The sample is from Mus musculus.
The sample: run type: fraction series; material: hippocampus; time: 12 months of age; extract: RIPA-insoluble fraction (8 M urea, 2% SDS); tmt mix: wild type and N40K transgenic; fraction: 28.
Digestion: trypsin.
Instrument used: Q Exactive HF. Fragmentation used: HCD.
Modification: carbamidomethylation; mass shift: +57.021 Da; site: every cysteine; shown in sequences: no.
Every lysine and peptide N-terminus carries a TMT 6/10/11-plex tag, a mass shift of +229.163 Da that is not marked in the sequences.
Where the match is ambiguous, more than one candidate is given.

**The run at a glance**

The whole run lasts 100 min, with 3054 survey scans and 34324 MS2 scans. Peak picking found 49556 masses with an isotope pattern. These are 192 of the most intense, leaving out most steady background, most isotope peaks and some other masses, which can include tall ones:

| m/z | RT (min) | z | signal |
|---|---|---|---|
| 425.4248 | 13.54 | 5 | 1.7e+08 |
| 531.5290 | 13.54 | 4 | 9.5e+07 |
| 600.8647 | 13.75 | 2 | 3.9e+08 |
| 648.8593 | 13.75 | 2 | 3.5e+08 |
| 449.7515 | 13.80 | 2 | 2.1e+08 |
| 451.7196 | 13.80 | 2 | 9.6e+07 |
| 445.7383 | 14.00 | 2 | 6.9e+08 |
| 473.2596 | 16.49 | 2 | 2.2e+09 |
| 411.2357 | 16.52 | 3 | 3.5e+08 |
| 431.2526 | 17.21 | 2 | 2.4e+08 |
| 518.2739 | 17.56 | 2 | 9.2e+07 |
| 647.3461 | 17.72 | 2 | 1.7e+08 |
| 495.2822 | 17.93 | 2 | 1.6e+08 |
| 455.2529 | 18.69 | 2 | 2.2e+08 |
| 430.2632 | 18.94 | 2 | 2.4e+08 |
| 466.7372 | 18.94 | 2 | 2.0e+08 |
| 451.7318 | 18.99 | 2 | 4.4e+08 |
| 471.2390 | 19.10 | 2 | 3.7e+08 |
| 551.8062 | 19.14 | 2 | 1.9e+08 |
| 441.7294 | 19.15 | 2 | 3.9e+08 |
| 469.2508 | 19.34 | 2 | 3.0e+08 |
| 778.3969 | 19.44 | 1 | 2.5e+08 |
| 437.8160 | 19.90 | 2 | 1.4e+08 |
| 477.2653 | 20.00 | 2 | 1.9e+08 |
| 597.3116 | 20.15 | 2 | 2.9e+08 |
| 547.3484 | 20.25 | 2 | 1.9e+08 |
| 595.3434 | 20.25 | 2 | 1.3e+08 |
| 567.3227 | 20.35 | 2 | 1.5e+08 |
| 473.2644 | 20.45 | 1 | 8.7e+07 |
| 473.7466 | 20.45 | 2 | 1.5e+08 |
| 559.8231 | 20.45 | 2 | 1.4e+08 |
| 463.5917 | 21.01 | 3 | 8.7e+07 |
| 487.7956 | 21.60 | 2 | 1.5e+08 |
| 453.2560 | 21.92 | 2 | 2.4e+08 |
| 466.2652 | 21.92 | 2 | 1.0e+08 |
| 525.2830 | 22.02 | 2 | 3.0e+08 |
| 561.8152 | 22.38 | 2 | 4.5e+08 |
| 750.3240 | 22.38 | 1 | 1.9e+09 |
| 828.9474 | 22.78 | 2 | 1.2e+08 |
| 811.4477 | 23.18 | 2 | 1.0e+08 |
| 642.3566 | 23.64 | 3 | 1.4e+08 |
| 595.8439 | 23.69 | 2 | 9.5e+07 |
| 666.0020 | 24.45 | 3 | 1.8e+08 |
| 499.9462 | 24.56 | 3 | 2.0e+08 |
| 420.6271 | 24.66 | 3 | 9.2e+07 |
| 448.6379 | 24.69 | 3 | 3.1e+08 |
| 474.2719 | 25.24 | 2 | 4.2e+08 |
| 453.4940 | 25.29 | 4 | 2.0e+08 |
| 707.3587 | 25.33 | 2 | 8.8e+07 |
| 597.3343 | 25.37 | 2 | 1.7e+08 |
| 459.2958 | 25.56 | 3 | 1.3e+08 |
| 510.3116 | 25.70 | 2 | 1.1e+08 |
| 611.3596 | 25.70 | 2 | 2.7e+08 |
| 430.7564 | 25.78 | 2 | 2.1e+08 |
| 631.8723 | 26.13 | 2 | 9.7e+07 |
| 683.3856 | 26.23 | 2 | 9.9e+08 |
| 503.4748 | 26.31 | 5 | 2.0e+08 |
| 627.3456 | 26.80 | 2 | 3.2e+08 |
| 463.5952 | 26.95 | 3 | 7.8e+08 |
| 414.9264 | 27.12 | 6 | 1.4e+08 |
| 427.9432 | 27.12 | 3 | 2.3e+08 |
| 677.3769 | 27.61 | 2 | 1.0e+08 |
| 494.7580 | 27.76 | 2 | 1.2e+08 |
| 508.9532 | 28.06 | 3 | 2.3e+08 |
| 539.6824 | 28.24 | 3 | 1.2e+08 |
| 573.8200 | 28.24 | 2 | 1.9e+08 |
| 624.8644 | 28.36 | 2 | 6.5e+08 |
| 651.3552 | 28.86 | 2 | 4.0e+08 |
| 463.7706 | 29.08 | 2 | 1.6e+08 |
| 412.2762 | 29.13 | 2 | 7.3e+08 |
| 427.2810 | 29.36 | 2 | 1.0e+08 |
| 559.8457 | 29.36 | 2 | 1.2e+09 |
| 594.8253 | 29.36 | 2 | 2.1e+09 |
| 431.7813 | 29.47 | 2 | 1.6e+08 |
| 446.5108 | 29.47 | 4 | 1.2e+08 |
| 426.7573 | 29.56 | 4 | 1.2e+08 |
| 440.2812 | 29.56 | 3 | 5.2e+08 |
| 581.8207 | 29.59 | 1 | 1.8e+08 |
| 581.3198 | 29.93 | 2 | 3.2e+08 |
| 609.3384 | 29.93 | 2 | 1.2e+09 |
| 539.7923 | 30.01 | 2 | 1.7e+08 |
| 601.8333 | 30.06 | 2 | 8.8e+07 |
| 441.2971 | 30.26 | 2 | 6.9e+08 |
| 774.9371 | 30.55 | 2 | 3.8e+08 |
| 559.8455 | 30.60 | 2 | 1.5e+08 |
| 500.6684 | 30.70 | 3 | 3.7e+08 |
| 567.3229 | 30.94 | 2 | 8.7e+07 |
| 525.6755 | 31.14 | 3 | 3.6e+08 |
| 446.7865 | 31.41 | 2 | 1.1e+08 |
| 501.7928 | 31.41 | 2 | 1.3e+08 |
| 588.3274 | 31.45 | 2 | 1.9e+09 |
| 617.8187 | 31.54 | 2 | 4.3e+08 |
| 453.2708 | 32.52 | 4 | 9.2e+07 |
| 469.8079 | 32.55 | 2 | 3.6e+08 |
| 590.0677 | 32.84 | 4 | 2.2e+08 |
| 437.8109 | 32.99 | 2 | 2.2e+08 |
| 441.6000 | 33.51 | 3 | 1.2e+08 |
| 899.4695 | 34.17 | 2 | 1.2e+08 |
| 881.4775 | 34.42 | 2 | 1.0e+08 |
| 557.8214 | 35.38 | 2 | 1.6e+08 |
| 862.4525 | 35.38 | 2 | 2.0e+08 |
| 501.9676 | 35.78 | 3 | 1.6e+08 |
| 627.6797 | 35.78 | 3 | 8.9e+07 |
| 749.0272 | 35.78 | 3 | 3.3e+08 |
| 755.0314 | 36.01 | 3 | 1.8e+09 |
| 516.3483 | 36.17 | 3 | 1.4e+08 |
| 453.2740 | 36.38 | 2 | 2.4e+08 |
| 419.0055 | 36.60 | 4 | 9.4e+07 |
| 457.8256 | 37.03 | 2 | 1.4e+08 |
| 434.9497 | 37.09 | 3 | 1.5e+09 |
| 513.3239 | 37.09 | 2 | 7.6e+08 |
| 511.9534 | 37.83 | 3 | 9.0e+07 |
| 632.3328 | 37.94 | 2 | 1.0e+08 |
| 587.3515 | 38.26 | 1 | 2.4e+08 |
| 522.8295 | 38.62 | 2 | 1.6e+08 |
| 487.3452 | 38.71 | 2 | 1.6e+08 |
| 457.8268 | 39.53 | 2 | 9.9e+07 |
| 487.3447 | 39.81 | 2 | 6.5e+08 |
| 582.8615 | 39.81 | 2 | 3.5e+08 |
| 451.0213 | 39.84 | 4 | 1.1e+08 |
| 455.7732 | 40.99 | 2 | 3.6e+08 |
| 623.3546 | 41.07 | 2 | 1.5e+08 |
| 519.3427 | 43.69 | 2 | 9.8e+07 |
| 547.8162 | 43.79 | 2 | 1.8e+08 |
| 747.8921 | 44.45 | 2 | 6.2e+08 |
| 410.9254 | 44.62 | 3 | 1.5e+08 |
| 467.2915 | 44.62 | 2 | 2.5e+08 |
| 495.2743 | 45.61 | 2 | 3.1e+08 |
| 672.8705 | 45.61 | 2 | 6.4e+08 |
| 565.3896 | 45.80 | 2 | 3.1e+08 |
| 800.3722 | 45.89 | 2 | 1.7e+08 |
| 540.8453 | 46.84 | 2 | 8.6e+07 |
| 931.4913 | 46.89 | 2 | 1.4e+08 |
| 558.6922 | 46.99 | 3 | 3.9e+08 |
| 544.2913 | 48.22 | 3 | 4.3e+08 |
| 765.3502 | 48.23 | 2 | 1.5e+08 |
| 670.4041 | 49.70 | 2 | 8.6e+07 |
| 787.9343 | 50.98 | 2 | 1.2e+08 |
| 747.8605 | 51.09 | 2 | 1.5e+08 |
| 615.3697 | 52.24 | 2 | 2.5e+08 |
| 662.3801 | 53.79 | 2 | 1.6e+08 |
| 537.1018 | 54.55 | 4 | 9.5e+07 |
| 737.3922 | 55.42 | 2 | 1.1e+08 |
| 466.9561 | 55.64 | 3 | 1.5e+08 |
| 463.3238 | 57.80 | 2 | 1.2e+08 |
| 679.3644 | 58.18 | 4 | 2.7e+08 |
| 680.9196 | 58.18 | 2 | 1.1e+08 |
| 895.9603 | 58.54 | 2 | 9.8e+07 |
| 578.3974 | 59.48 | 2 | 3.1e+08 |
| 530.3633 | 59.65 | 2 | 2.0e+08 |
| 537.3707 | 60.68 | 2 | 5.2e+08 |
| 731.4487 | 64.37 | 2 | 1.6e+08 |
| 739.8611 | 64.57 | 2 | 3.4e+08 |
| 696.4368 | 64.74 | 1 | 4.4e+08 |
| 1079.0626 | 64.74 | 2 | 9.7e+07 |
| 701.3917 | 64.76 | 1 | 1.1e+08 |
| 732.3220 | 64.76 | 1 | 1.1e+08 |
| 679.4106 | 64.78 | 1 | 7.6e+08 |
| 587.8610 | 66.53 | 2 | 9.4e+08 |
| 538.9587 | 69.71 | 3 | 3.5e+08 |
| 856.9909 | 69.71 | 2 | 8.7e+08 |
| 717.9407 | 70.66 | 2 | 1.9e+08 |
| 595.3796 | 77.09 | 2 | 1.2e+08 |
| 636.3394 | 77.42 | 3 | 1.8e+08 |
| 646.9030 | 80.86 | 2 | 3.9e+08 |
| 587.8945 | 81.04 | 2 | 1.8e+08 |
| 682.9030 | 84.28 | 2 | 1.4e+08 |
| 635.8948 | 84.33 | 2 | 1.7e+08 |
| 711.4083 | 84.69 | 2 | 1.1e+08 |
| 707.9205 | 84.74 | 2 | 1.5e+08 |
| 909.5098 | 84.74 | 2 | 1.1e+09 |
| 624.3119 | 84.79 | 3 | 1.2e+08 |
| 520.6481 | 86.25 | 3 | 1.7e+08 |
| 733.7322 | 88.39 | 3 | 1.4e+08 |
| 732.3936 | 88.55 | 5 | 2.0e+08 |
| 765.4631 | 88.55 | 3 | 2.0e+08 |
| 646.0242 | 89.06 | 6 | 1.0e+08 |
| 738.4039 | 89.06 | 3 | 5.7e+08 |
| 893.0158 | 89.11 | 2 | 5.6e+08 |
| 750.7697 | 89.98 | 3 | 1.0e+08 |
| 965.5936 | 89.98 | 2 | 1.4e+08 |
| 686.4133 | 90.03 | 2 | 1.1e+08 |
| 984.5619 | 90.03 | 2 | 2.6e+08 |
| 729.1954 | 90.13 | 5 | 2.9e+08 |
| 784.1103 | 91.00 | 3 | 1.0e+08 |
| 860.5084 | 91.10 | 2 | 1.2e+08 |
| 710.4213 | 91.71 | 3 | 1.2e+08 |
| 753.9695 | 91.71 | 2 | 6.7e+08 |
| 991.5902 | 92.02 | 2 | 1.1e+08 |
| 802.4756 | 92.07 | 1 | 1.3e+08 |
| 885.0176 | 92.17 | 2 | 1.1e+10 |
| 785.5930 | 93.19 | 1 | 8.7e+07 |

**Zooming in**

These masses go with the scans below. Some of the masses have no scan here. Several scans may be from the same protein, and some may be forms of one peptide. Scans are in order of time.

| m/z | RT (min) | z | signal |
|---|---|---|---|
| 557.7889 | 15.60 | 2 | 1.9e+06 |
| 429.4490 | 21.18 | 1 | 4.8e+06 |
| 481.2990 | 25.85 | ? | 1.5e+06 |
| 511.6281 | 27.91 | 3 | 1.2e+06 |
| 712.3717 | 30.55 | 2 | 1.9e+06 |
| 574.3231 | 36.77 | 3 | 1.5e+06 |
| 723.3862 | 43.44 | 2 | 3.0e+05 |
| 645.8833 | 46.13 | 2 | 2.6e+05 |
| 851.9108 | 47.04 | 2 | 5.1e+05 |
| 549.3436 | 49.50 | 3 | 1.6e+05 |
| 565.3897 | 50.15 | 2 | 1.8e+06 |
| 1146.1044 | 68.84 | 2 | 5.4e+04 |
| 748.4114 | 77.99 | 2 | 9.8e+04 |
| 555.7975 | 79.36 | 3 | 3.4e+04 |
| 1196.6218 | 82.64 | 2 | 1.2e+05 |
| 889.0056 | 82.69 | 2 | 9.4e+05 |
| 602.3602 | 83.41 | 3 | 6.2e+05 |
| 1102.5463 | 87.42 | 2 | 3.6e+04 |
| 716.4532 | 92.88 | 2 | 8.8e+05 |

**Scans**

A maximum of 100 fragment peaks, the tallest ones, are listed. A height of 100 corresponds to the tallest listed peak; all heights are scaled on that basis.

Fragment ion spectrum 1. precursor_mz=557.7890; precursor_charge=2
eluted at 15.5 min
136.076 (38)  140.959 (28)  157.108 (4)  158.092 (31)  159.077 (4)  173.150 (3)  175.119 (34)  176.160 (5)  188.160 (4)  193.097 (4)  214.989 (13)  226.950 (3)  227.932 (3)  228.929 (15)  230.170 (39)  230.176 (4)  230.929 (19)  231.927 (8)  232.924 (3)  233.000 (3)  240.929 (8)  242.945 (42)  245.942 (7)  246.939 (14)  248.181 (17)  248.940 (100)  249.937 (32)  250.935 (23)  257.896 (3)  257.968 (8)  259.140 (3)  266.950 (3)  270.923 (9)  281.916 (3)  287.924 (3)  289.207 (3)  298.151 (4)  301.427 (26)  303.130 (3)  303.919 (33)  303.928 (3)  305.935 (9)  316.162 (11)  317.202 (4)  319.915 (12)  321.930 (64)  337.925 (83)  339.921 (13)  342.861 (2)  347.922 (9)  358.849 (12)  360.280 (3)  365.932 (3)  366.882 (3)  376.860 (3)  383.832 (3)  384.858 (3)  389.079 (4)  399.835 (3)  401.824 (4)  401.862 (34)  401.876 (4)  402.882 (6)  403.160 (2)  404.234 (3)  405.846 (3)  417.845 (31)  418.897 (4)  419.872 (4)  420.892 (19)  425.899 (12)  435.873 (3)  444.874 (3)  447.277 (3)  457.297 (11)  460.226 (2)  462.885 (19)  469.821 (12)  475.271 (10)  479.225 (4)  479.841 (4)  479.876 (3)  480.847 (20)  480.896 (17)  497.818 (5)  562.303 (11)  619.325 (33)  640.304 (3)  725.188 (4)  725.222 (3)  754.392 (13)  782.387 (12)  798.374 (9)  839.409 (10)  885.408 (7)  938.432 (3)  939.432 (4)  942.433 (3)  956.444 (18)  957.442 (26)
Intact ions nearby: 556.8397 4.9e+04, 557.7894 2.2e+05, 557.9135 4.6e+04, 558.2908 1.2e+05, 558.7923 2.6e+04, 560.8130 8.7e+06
Shortlist:
#1 SSASGYGTR - 99%
Annotated peaks: 136.076 (imm(Y)); 157.108 (y1-H2O+); 158.092 (y1-NH3+); 175.119 (y1+); 230.170 (whole tag); 259.140 (y2-NH3+); 289.207 (a1+); 316.162 (y3-NH3+); 317.202 (b1+); 404.234 (b2+); 447.277 (a3+); 475.271 (b3+); 479.225 (y4-NH3+); 562.303 (b4+); 619.325 (b5+); 640.304 (y6+); 754.392 (a6+); 782.387 (b6+); 798.374 (y8+); 839.409 (b7+)

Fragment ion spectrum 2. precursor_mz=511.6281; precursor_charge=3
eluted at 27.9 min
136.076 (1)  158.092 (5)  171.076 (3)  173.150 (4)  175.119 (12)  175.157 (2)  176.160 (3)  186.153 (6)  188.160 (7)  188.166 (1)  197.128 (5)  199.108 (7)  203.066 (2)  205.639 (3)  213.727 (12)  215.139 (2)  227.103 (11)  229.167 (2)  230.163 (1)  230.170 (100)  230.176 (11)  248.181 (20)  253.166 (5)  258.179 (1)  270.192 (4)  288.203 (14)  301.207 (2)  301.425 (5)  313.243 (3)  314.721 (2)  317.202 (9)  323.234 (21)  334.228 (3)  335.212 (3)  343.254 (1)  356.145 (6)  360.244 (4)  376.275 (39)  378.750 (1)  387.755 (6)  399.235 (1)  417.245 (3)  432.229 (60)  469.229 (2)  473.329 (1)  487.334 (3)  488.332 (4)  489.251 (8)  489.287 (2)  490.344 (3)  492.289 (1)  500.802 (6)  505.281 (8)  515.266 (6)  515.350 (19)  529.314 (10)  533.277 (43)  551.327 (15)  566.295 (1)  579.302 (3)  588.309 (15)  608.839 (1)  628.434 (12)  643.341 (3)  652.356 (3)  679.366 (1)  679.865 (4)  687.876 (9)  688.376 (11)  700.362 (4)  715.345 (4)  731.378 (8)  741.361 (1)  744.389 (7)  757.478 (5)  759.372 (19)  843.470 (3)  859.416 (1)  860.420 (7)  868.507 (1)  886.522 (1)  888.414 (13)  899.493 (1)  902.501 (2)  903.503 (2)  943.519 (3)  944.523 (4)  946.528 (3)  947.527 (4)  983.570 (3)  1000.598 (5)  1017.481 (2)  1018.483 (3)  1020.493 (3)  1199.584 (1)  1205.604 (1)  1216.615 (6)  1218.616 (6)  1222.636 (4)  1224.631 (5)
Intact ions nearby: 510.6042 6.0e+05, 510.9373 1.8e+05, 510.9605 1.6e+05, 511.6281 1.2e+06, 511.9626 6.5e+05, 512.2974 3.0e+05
Shortlist:
#1 SDTPEELRK - 99%
Annotated peaks: 199.108 (internal TP); 227.103 (internal PE); 230.170 (whole tag); 258.179 (y2-NH3++); 270.192 (internal LR); 314.721 (y3-NH3++); 317.202 (b1+); 323.234 (y3++); 356.145 (internal PEE); 376.275 (y1+); 378.750 (y4-H2O++); 387.755 (y4++); 399.235 (internal ELR); 432.229 (b2+); 469.229 (internal PEEL); 492.289 (y6-NH3++); 500.802 (y6++); 505.281 (a3+); 515.266 (b3-H2O+); 515.350 (y2-NH3+); 533.277 (b3+); 551.327 (y7++); 579.302 (b8++); 608.839 (y8++); 628.434 (y3-NH3+); 731.378 (a5+); 741.361 (b5-H2O+); 757.478 (y4-NH3+); 759.372 (b5+); 860.420 (a6+); 886.522 (y5-NH3+); 888.414 (b6+); 983.570 (y6-NH3+); 1000.598 (y6+)

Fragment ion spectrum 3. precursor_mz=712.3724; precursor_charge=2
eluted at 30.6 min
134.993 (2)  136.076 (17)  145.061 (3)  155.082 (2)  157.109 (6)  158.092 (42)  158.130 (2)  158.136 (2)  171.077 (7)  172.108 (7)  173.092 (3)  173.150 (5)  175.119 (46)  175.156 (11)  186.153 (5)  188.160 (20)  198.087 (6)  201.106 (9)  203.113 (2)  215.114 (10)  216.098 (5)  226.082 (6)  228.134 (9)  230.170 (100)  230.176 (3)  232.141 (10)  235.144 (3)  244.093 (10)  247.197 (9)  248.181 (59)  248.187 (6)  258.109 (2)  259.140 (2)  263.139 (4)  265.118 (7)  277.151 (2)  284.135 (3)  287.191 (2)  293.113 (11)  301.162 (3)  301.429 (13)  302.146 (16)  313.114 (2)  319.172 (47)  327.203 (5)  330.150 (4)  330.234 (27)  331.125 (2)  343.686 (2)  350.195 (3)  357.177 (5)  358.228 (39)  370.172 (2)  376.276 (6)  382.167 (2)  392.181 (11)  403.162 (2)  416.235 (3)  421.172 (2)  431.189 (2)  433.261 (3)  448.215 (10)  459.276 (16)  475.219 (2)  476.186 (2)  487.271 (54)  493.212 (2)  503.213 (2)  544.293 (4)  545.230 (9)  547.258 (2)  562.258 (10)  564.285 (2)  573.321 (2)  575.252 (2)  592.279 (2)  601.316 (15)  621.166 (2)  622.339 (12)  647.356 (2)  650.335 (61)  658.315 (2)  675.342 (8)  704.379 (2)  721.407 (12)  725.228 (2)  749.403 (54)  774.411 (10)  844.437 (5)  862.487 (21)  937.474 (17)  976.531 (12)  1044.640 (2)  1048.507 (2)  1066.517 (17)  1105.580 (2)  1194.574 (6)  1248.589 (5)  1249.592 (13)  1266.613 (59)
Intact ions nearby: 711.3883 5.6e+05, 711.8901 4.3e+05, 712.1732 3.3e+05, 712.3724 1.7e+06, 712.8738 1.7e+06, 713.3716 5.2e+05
Shortlist:
#1 QEYVLNESGR - 99%
Annotated peaks: 136.076 (imm(Y)); 145.061 (internal SG); 157.109 (y1-H2O+); 158.092 (y1-NH3+); 175.119 (y1+); 215.114 (y2-NH3+); 216.098 (internal NE-CO); 226.082 (internal NE-H2O); 228.134 (internal LN); 230.170 (whole tag); 232.141 (y2+); 235.144 (internal YV-CO); 244.093 (internal NE); 263.139 (internal YV); 265.118 (internal EY-CO); 293.113 (internal EY); 301.162 (y3-H2O+); 302.146 (y3-NH3+); 313.114 (internal NES-H2O); 319.172 (y3+); 327.203 (internal VLN); 330.234 (a1+); 331.125 (internal NES); 357.177 (internal LNE); 358.228 (b1+); 392.181 (internal EYV); 431.189 (y4-NH3+); 448.215 (y4+); 459.276 (a2+); 487.271 (b2+); 545.230 (y5-NH3+); 562.258 (y5+); 622.339 (a3+); 650.335 (b3+); 658.315 (y6-NH3+); 675.342 (y6+); 721.407 (a4+); 749.403 (b4+); 774.411 (y7+); 862.487 (b5+); 937.474 (y8+); 976.531 (b6+); 1048.507 (y9-H2O+); 1066.517 (y9+); 1105.580 (b7+)

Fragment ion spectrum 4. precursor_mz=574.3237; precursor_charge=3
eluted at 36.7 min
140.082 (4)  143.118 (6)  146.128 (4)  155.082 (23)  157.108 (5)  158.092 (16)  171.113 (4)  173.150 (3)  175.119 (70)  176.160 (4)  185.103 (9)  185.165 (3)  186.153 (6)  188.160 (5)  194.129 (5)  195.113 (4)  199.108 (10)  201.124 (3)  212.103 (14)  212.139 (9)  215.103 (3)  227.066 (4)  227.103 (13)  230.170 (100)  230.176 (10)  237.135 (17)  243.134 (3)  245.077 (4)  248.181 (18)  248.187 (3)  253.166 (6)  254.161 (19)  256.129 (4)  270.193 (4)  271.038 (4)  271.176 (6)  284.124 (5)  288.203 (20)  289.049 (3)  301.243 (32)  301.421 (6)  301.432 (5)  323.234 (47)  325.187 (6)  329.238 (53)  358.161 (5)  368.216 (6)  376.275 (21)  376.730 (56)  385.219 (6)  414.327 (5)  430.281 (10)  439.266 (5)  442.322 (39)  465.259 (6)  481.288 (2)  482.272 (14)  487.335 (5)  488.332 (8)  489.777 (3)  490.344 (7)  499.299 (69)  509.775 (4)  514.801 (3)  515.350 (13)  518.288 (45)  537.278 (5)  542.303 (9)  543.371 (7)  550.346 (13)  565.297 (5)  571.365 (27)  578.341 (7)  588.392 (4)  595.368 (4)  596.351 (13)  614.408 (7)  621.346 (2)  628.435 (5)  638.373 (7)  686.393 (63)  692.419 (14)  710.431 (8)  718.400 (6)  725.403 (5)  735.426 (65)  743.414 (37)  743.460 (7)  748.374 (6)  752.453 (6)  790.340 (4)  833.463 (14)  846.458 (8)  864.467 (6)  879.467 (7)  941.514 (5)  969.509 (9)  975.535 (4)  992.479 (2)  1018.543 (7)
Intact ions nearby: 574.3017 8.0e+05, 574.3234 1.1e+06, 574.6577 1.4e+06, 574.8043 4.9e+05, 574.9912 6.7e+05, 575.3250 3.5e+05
Shortlist:
#1 VIEDGPEPRPNLR - 99%
Annotated peaks: 155.082 (internal GP); 157.108 (y1-H2O+); 158.092 (y1-NH3+); 175.119 (y1+); 199.108 (internal PE-CO); 212.103 (internal PN); 227.066 (internal ED-H2O); 227.103 (internal PE); 230.170 (whole tag); 243.134 (internal IE); 245.077 (internal ED); 254.161 (internal PR); 270.193 (y2-H2O+); 271.176 (y2-NH3+); 284.124 (internal GPE); 288.203 (y2+); 301.243 (a1+); 325.187 (internal PNL); 329.238 (b1+); 358.161 (internal IED); 368.216 (y6-NH3++); 376.730 (y6++); 385.219 (y3-NH3+); 414.327 (a2+); 442.322 (b2+); 465.259 (internal PRPN); 481.288 (y4-H2O+); 482.272 (y4-NH3+); 489.777 (y8++); 499.299 (y4+); 509.775 (y9-NH3++); 518.288 (y9++); 543.371 (a3+); 571.365 (b3+); 578.341 (internal PRPNL); 638.373 (y5-NH3+); 686.393 (b4+); 725.403 (b5-H2O+); 735.426 (y6-NH3+); 743.414 (b5+); 752.453 (y6+); 864.467 (y7-NH3+); 941.514 (a7+); 969.509 (b7+); 1018.543 (y9-NH3+)

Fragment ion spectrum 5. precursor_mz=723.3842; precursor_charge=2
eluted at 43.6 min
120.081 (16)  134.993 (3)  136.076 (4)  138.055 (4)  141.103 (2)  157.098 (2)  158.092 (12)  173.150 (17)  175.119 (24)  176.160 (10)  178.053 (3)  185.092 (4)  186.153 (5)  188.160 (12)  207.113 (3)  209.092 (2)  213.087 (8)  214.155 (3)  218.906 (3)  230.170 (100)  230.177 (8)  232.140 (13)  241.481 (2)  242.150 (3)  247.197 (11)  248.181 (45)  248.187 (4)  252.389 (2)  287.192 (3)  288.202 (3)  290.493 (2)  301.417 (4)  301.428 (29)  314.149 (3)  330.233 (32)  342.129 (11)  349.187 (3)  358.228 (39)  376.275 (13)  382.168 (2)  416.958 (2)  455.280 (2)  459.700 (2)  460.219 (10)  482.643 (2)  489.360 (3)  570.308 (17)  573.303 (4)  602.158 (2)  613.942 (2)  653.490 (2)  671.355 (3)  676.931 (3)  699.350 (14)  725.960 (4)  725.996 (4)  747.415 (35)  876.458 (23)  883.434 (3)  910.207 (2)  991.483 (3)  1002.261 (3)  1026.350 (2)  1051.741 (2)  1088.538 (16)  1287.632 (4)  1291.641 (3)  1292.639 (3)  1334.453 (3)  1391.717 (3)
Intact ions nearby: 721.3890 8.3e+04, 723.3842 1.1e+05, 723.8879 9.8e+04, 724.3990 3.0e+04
Shortlist:
#1 QPDEPSFQIR - 99%
Annotated peaks: 120.081 (imm(F)); 158.092 (y1-NH3+); 175.119 (y1+); 230.170 (whole tag); 288.202 (y2+); 330.233 (a1+); 342.129 (internal PDE); 358.228 (b1+); 455.280 (b2+); 460.219 (internal PSFQ); 570.308 (b3+); 573.303 (internal PSFQI); 671.355 (a4+); 699.350 (b4+); 747.415 (y6+); 876.458 (y7+); 883.434 (b6+); 991.483 (y8+); 1088.538 (y9+)

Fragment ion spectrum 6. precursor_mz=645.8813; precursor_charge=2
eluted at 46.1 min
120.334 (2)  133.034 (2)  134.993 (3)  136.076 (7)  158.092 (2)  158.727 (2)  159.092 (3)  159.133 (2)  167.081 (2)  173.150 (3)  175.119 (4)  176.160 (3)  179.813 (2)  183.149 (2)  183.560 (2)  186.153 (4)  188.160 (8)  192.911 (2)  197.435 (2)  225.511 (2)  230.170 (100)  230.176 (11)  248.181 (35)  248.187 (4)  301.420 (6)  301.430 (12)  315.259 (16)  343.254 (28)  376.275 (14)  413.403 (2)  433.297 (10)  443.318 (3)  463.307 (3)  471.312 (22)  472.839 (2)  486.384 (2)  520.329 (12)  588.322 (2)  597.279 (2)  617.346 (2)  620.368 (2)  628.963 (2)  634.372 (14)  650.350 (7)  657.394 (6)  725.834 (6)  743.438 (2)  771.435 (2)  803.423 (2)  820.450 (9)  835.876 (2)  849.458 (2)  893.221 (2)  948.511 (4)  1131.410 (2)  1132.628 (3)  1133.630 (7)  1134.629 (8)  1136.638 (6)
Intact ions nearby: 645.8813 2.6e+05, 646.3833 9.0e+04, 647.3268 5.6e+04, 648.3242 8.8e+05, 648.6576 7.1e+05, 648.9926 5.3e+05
Shortlist:
#1 LQWNGSK - 99%
Annotated peaks: 159.092 (imm(W)); 230.170 (whole tag); 315.259 (a1+); 343.254 (b1+); 376.275 (y1+); 443.318 (a2+); 463.307 (y2+); 471.312 (b2+); 520.329 (y3+); 617.346 (y4-NH3+); 634.372 (y4+); 657.394 (b3+); 743.438 (a4+); 771.435 (b4+); 803.423 (y5-NH3+); 820.450 (y5+); 948.511 (y6+)

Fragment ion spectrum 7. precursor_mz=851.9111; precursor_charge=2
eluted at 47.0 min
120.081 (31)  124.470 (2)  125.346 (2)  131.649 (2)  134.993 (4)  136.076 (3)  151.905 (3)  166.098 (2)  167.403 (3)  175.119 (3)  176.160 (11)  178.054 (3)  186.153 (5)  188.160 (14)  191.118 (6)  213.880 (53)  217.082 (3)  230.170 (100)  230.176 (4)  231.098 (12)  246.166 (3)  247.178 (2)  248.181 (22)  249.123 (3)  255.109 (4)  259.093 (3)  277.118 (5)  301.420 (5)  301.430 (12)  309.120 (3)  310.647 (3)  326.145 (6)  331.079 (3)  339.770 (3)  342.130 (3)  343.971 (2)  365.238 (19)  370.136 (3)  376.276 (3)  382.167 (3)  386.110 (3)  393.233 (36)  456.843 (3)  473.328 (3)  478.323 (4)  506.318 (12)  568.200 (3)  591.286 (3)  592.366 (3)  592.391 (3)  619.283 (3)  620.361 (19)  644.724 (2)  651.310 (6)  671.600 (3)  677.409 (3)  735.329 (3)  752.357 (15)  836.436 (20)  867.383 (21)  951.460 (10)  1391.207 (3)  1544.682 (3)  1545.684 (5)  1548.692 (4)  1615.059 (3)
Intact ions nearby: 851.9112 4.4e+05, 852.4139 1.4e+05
Shortlist:
#1 YLNTDDRAFEET - 90%
Annotated peaks: 120.081 (imm(F)); 136.076 (imm(Y)); 230.170 (whole tag); 231.098 (y2-H2O+); 365.238 (a1+); 393.233 (b1+); 478.323 (a2+); 506.318 (b2+); 592.366 (a3+); 620.361 (b3+); 735.329 (y6-NH3+); 752.357 (y6+); 836.436 (b5+); 867.383 (y7+); 951.460 (b6+)

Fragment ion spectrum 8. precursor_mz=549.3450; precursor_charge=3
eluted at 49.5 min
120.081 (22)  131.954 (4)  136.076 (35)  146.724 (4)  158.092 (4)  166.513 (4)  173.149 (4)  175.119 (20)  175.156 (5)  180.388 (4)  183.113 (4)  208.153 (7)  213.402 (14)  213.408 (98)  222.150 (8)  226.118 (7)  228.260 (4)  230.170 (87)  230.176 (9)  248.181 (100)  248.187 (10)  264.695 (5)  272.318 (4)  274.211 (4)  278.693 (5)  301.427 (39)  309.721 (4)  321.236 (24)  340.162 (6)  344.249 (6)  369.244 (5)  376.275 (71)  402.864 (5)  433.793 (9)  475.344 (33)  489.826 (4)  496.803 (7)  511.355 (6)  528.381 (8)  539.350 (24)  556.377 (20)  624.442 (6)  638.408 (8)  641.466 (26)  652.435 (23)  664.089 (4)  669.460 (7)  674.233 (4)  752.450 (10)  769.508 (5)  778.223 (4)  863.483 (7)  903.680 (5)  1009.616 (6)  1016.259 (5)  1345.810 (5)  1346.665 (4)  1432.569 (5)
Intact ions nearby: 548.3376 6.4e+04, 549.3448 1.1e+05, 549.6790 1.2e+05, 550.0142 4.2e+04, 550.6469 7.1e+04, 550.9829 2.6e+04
Shortlist:
#1 RGLIPQNYVK - 99%
Annotated peaks: 136.076 (imm(Y)); 222.150 (b2++); 230.170 (whole tag); 278.693 (b3++); 340.162 (internal PQN); 376.275 (y1+); 475.344 (y2+); 528.381 (a3+); 539.350 (b3-NH3+); 556.377 (b3+); 638.408 (y3+); 641.466 (a4+); 652.435 (b4-NH3+); 669.460 (b4+); 752.450 (y4+); 863.483 (y5-NH3+)

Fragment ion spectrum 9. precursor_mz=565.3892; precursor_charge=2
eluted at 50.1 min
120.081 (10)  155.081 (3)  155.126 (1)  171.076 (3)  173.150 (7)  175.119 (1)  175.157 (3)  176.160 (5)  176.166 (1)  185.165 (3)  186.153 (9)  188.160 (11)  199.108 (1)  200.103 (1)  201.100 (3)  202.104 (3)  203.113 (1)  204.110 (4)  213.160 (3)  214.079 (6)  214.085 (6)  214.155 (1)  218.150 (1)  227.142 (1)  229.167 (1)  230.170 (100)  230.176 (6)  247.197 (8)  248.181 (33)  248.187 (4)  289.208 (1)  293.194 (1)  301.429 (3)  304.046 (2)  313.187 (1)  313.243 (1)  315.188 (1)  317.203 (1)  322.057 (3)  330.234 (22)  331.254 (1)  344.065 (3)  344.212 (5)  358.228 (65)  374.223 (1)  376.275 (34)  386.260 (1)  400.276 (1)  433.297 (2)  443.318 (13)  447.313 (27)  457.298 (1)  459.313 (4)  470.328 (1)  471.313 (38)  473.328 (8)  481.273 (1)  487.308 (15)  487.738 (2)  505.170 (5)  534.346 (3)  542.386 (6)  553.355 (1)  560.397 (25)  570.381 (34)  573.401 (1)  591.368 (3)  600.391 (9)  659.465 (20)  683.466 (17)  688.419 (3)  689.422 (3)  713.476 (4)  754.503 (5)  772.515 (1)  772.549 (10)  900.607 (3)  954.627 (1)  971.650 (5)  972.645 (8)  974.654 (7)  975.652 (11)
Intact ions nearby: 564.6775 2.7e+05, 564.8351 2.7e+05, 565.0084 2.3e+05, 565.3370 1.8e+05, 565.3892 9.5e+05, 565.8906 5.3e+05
Shortlist:
#1 AGVLLAK - 85%
Annotated peaks: 230.170 (whole tag); 330.234 (a2+); 358.228 (b2+); 376.275 (y1+); 447.313 (y2+); 457.298 (b3+); 542.386 (y3-H2O+); 560.397 (y3+); 570.381 (b4+); 683.466 (b5+); 754.503 (b6+); 772.549 (y5+)

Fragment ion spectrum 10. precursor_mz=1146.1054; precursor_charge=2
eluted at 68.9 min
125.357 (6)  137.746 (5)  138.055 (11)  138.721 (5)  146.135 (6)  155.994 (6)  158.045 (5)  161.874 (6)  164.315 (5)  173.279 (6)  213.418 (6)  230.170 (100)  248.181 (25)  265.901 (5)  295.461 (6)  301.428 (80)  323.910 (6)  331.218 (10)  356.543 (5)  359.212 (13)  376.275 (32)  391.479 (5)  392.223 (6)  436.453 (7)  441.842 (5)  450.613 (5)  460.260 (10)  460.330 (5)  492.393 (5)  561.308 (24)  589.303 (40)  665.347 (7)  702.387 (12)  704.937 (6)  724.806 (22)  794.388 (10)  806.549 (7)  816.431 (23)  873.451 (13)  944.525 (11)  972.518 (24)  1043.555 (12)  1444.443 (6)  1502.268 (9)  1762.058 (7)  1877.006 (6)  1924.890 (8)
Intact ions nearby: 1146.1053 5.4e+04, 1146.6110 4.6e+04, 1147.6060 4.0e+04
Shortlist:
#1 ETELNGVAVQLNECEK - 99%
Annotated peaks: 230.170 (whole tag); 331.218 (a1+); 359.212 (b1+); 376.275 (y1+); 460.260 (b2+); 561.308 (a3+); 589.303 (b3+); 665.347 (y3+); 702.387 (b4+); 794.388 (y4+); 816.431 (b5+); 873.451 (b6+); 944.525 (a7+); 972.518 (b7+); 1043.555 (b8+)

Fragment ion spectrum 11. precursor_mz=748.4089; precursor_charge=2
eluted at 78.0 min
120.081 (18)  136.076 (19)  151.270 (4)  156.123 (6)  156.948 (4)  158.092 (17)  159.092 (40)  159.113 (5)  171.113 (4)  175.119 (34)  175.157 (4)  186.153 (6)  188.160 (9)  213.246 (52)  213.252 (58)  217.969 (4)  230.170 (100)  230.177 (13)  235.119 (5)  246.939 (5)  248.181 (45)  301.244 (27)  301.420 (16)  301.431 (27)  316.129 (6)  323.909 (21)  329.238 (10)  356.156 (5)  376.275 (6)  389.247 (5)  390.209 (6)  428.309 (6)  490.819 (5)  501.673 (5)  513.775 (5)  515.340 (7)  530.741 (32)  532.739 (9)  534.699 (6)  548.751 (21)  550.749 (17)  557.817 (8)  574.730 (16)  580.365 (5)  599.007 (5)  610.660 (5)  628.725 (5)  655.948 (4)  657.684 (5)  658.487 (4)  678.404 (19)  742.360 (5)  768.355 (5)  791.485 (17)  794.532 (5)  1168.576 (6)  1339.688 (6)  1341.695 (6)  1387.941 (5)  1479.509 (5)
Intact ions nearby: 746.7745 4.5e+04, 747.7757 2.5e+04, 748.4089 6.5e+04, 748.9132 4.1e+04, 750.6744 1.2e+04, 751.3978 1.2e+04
Shortlist:
#1 VVSYLWEQSR - 99%
Annotated peaks: 136.076 (imm(Y)); 158.092 (y1-NH3+); 159.092 (imm(W)); 175.119 (y1+); 230.170 (whole tag); 301.244 (a1+); 329.238 (b1+); 390.209 (y3+); 428.309 (b2+); 515.340 (b3+); 678.404 (b4+); 791.485 (b5+)

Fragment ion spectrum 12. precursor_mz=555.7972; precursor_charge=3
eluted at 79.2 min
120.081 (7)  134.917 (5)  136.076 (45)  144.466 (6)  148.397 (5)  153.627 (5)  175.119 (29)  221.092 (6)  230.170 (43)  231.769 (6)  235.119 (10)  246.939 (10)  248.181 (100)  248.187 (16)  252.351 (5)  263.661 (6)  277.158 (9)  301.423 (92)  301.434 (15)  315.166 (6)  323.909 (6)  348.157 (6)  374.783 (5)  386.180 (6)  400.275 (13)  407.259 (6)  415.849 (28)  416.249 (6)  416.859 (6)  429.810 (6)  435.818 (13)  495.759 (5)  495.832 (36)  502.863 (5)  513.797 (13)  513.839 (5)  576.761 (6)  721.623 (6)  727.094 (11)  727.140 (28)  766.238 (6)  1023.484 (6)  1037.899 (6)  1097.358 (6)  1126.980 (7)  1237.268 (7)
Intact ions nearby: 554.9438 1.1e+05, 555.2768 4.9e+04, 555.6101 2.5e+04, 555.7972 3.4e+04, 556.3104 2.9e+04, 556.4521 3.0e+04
Shortlist: no confident match

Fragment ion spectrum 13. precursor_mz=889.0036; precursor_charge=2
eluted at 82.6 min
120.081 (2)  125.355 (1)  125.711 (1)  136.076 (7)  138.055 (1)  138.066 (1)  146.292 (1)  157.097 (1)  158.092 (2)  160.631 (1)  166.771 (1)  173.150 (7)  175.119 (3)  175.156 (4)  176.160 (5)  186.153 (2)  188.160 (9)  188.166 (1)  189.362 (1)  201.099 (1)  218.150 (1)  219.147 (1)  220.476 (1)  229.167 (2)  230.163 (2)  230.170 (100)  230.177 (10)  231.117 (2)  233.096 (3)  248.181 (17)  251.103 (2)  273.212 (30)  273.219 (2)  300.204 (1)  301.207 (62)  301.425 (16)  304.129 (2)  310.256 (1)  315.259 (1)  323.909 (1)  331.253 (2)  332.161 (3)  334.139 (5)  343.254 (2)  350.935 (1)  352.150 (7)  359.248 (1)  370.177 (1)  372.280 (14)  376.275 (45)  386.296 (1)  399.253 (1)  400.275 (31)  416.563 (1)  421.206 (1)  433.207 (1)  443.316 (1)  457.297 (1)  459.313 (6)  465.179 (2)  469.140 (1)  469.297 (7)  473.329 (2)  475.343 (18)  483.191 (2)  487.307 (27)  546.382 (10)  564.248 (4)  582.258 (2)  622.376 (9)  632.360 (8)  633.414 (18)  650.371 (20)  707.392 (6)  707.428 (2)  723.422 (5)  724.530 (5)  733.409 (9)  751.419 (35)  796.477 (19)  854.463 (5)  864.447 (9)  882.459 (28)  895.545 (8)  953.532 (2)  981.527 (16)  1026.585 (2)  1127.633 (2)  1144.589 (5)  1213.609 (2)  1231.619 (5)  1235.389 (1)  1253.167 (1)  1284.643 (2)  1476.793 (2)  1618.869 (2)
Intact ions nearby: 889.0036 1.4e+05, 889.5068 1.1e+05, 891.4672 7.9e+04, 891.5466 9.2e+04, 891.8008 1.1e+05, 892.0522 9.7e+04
Shortlist:
#1 AVSYTMVYSAVK - 99%
Annotated peaks: 136.076 (imm(Y)); 230.170 (whole tag); 231.117 (internal MV); 233.096 (internal TM); 251.103 (internal SY); 273.212 (a1+); 301.207 (b1+); 332.161 (internal TMV); 334.139 (internal SYT-H2O); 352.150 (internal SYT); 359.248 (y1-NH3+); 372.280 (a2+); 376.275 (y1+); 400.275 (b2+); 421.206 (internal VYSA); 459.313 (a3+); 469.297 (b3-H2O+); 475.343 (y2+); 483.191 (internal SYTM); 487.307 (b3+); 546.382 (y3+); 622.376 (a4+); 632.360 (b4-H2O+); 633.414 (y4+); 650.371 (b4+); 723.422 (a5+); 733.409 (b5-H2O+); 751.419 (b5+); 796.477 (y5+); 854.463 (a6+); 864.447 (b6-H2O+); 882.459 (b6+); 895.545 (y6+); 953.532 (a7+); 981.527 (b7+); 1026.585 (y7+); 1127.633 (y8+); 1144.589 (b8+); 1213.609 (b9-H2O+); 1231.619 (b9+); 1284.643 (b10-H2O+); 1476.793 (y11+)

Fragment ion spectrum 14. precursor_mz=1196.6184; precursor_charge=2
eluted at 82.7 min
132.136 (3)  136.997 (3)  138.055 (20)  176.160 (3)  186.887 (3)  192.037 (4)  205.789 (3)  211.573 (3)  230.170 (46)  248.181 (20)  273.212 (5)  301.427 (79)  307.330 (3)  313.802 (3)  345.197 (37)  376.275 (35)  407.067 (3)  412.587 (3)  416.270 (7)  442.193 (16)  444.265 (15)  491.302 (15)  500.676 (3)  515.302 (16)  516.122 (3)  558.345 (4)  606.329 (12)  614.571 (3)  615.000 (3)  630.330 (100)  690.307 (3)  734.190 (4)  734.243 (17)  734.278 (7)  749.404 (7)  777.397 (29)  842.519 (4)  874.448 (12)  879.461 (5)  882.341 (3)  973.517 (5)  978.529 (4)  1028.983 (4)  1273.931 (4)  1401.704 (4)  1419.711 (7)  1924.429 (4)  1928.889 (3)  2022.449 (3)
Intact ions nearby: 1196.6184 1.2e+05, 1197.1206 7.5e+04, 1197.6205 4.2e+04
Shortlist:
#1 DVADFPVPTQDVTTADDK - 99%
Annotated peaks: 230.170 (whole tag); 345.197 (b1+); 376.275 (y1+); 416.270 (a2+); 442.193 (internal PTQD); 444.265 (b2+); 491.302 (y2+); 515.302 (b3+); 606.329 (y3+); 630.330 (b4+); 749.404 (a5+); 777.397 (b5+); 874.448 (b6+); 879.461 (y6+); 973.517 (b7+); 978.529 (y7+); 1401.704 (y11-H2O+); 1419.711 (y11+)

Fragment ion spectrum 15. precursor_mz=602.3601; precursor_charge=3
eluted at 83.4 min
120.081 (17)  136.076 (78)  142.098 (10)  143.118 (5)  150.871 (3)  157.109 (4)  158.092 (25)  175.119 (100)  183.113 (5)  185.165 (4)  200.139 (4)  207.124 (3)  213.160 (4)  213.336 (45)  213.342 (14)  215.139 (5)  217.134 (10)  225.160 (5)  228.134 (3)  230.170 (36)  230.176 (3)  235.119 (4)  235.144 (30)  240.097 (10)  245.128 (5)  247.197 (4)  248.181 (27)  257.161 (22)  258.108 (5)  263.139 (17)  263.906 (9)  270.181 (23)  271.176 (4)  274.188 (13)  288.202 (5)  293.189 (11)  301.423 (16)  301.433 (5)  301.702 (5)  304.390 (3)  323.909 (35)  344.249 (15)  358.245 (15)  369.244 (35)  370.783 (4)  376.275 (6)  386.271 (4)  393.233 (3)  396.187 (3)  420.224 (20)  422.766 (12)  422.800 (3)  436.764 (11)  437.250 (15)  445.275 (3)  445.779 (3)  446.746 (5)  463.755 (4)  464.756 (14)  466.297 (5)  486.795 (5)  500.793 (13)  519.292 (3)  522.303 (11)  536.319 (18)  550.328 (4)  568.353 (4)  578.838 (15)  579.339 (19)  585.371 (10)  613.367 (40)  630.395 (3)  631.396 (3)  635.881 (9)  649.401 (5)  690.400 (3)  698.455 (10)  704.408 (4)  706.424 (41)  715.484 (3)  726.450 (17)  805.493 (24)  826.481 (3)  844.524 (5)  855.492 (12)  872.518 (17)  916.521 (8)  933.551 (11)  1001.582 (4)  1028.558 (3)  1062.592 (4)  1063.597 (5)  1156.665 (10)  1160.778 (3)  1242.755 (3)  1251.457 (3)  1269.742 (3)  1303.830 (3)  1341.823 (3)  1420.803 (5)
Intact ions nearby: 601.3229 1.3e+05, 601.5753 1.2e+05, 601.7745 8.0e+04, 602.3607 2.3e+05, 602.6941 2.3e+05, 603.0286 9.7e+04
Shortlist:
#1 RPFIEQVGLVYVR - 99%
Annotated peaks: 120.081 (imm(F)); 136.076 (imm(Y)); 157.109 (y1-H2O+); 158.092 (y1-NH3+); 175.119 (y1+); 185.165 (internal LV-CO); 200.139 (internal QV-CO); 213.160 (internal LV); 217.134 (internal PF-CO); 228.134 (internal QV); 230.170 (whole tag); 235.144 (internal VY-CO); 240.097 (internal EQ-H2O); 245.128 (internal PF); 257.161 (y2-NH3+); 258.108 (internal EQ); 263.139 (internal VY); 270.181 (internal VGL); 274.188 (y2+); 386.271 (b1+); 420.224 (y3-NH3+); 436.764 (b5++); 437.250 (y3+); 466.297 (b2-NH3+); 500.793 (b6++); 519.292 (y4-NH3+); 536.319 (y4+); 550.328 (b7++); 578.838 (b8++); 579.339 (y10-H2O++); 613.367 (b3-NH3+); 630.395 (b3+); 649.401 (y5+); 706.424 (y6+); 726.450 (b4-NH3+); 805.493 (y7+); 844.524 (a5+); 855.492 (b5-NH3+); 872.518 (b5+); 916.521 (y8-NH3+); 933.551 (y8+); 1062.592 (y9+); 1063.597 (y9+ iso1); 1156.665 (b8+); 1269.742 (b9+)

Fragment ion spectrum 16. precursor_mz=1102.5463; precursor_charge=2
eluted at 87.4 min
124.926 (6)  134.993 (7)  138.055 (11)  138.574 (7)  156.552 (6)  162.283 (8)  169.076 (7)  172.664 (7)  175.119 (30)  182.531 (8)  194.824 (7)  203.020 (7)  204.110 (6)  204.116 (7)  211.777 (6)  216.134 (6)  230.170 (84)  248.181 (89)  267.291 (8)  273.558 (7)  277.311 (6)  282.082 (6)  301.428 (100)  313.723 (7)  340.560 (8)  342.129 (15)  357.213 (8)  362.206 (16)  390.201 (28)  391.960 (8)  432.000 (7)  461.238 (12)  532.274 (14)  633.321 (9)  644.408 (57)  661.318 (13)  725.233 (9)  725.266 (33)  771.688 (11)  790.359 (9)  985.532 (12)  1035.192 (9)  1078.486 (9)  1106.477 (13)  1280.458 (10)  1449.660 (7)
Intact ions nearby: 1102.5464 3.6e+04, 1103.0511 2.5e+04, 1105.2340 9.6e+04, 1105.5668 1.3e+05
Shortlist:
#1 CAAEEQGMLPEDLSGVIR - 99%
Annotated peaks: 175.119 (y1+); 230.170 (whole tag); 342.129 (internal PED); 357.213 (internal LSGV); 362.206 (a1+); 390.201 (b1+); 461.238 (b2+); 532.274 (b3+); 633.321 (a4+); 644.408 (y6+); 661.318 (b4+); 790.359 (b5+); 985.532 (y9+); 1078.486 (a8+); 1106.477 (b8+)

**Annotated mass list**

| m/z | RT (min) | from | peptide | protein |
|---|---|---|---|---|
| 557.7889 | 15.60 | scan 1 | SSASGYGTR | Sltm |
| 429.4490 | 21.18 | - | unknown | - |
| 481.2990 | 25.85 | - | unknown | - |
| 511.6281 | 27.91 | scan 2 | SDTPEELRK | Hltf |
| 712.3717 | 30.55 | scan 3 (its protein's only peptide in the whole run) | QEYVLNESGR | Tgm1 (rests on one peptide) |
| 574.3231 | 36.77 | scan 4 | VIEDGPEPRPNLR | Aqr |
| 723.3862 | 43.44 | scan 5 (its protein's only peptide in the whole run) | QPDEPSFQIR | Rab37 (rests on one peptide) |
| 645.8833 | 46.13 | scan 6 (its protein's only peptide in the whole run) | LQWNGSK | Scn3b (rests on one peptide) |
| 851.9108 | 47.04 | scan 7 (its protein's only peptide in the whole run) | YLNTDDRAFEET | Napepld (rests on one peptide) |
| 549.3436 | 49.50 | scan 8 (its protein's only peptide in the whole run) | RGLIPQNYVK | Arhgap10 (rests on one peptide) |
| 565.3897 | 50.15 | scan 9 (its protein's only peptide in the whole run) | AGVLLAK | Adck2 (rests on one peptide) |
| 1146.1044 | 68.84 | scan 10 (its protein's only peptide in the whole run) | ETELNGVAVQLNECEK | Rad50 (rests on one peptide) |
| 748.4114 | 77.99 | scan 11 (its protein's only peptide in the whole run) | VVSYLWEQSR | Kiaa0319l (rests on one peptide) |
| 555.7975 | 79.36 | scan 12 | unknown | - |
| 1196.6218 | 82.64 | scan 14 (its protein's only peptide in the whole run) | DVADFPVPTQDVTTADDK | Reps2 (rests on one peptide) |
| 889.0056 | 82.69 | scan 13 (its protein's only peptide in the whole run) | AVSYTMVYSAVK | Nyap1 (rests on one peptide) |
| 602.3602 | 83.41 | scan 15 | RPFIEQVGLVYVR | Aqr |
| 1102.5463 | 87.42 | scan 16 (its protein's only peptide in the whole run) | CAAEEQGMLPEDLSGVIR | Gnai2 (rests on one peptide) |
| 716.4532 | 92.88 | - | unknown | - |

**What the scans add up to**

- Scans 4 and 15: 2 peptides of RNA helicase aquarius (Aqr, Q8CFQ3). These scans cover residues 581-593 and 607-619 of its 1481 residues.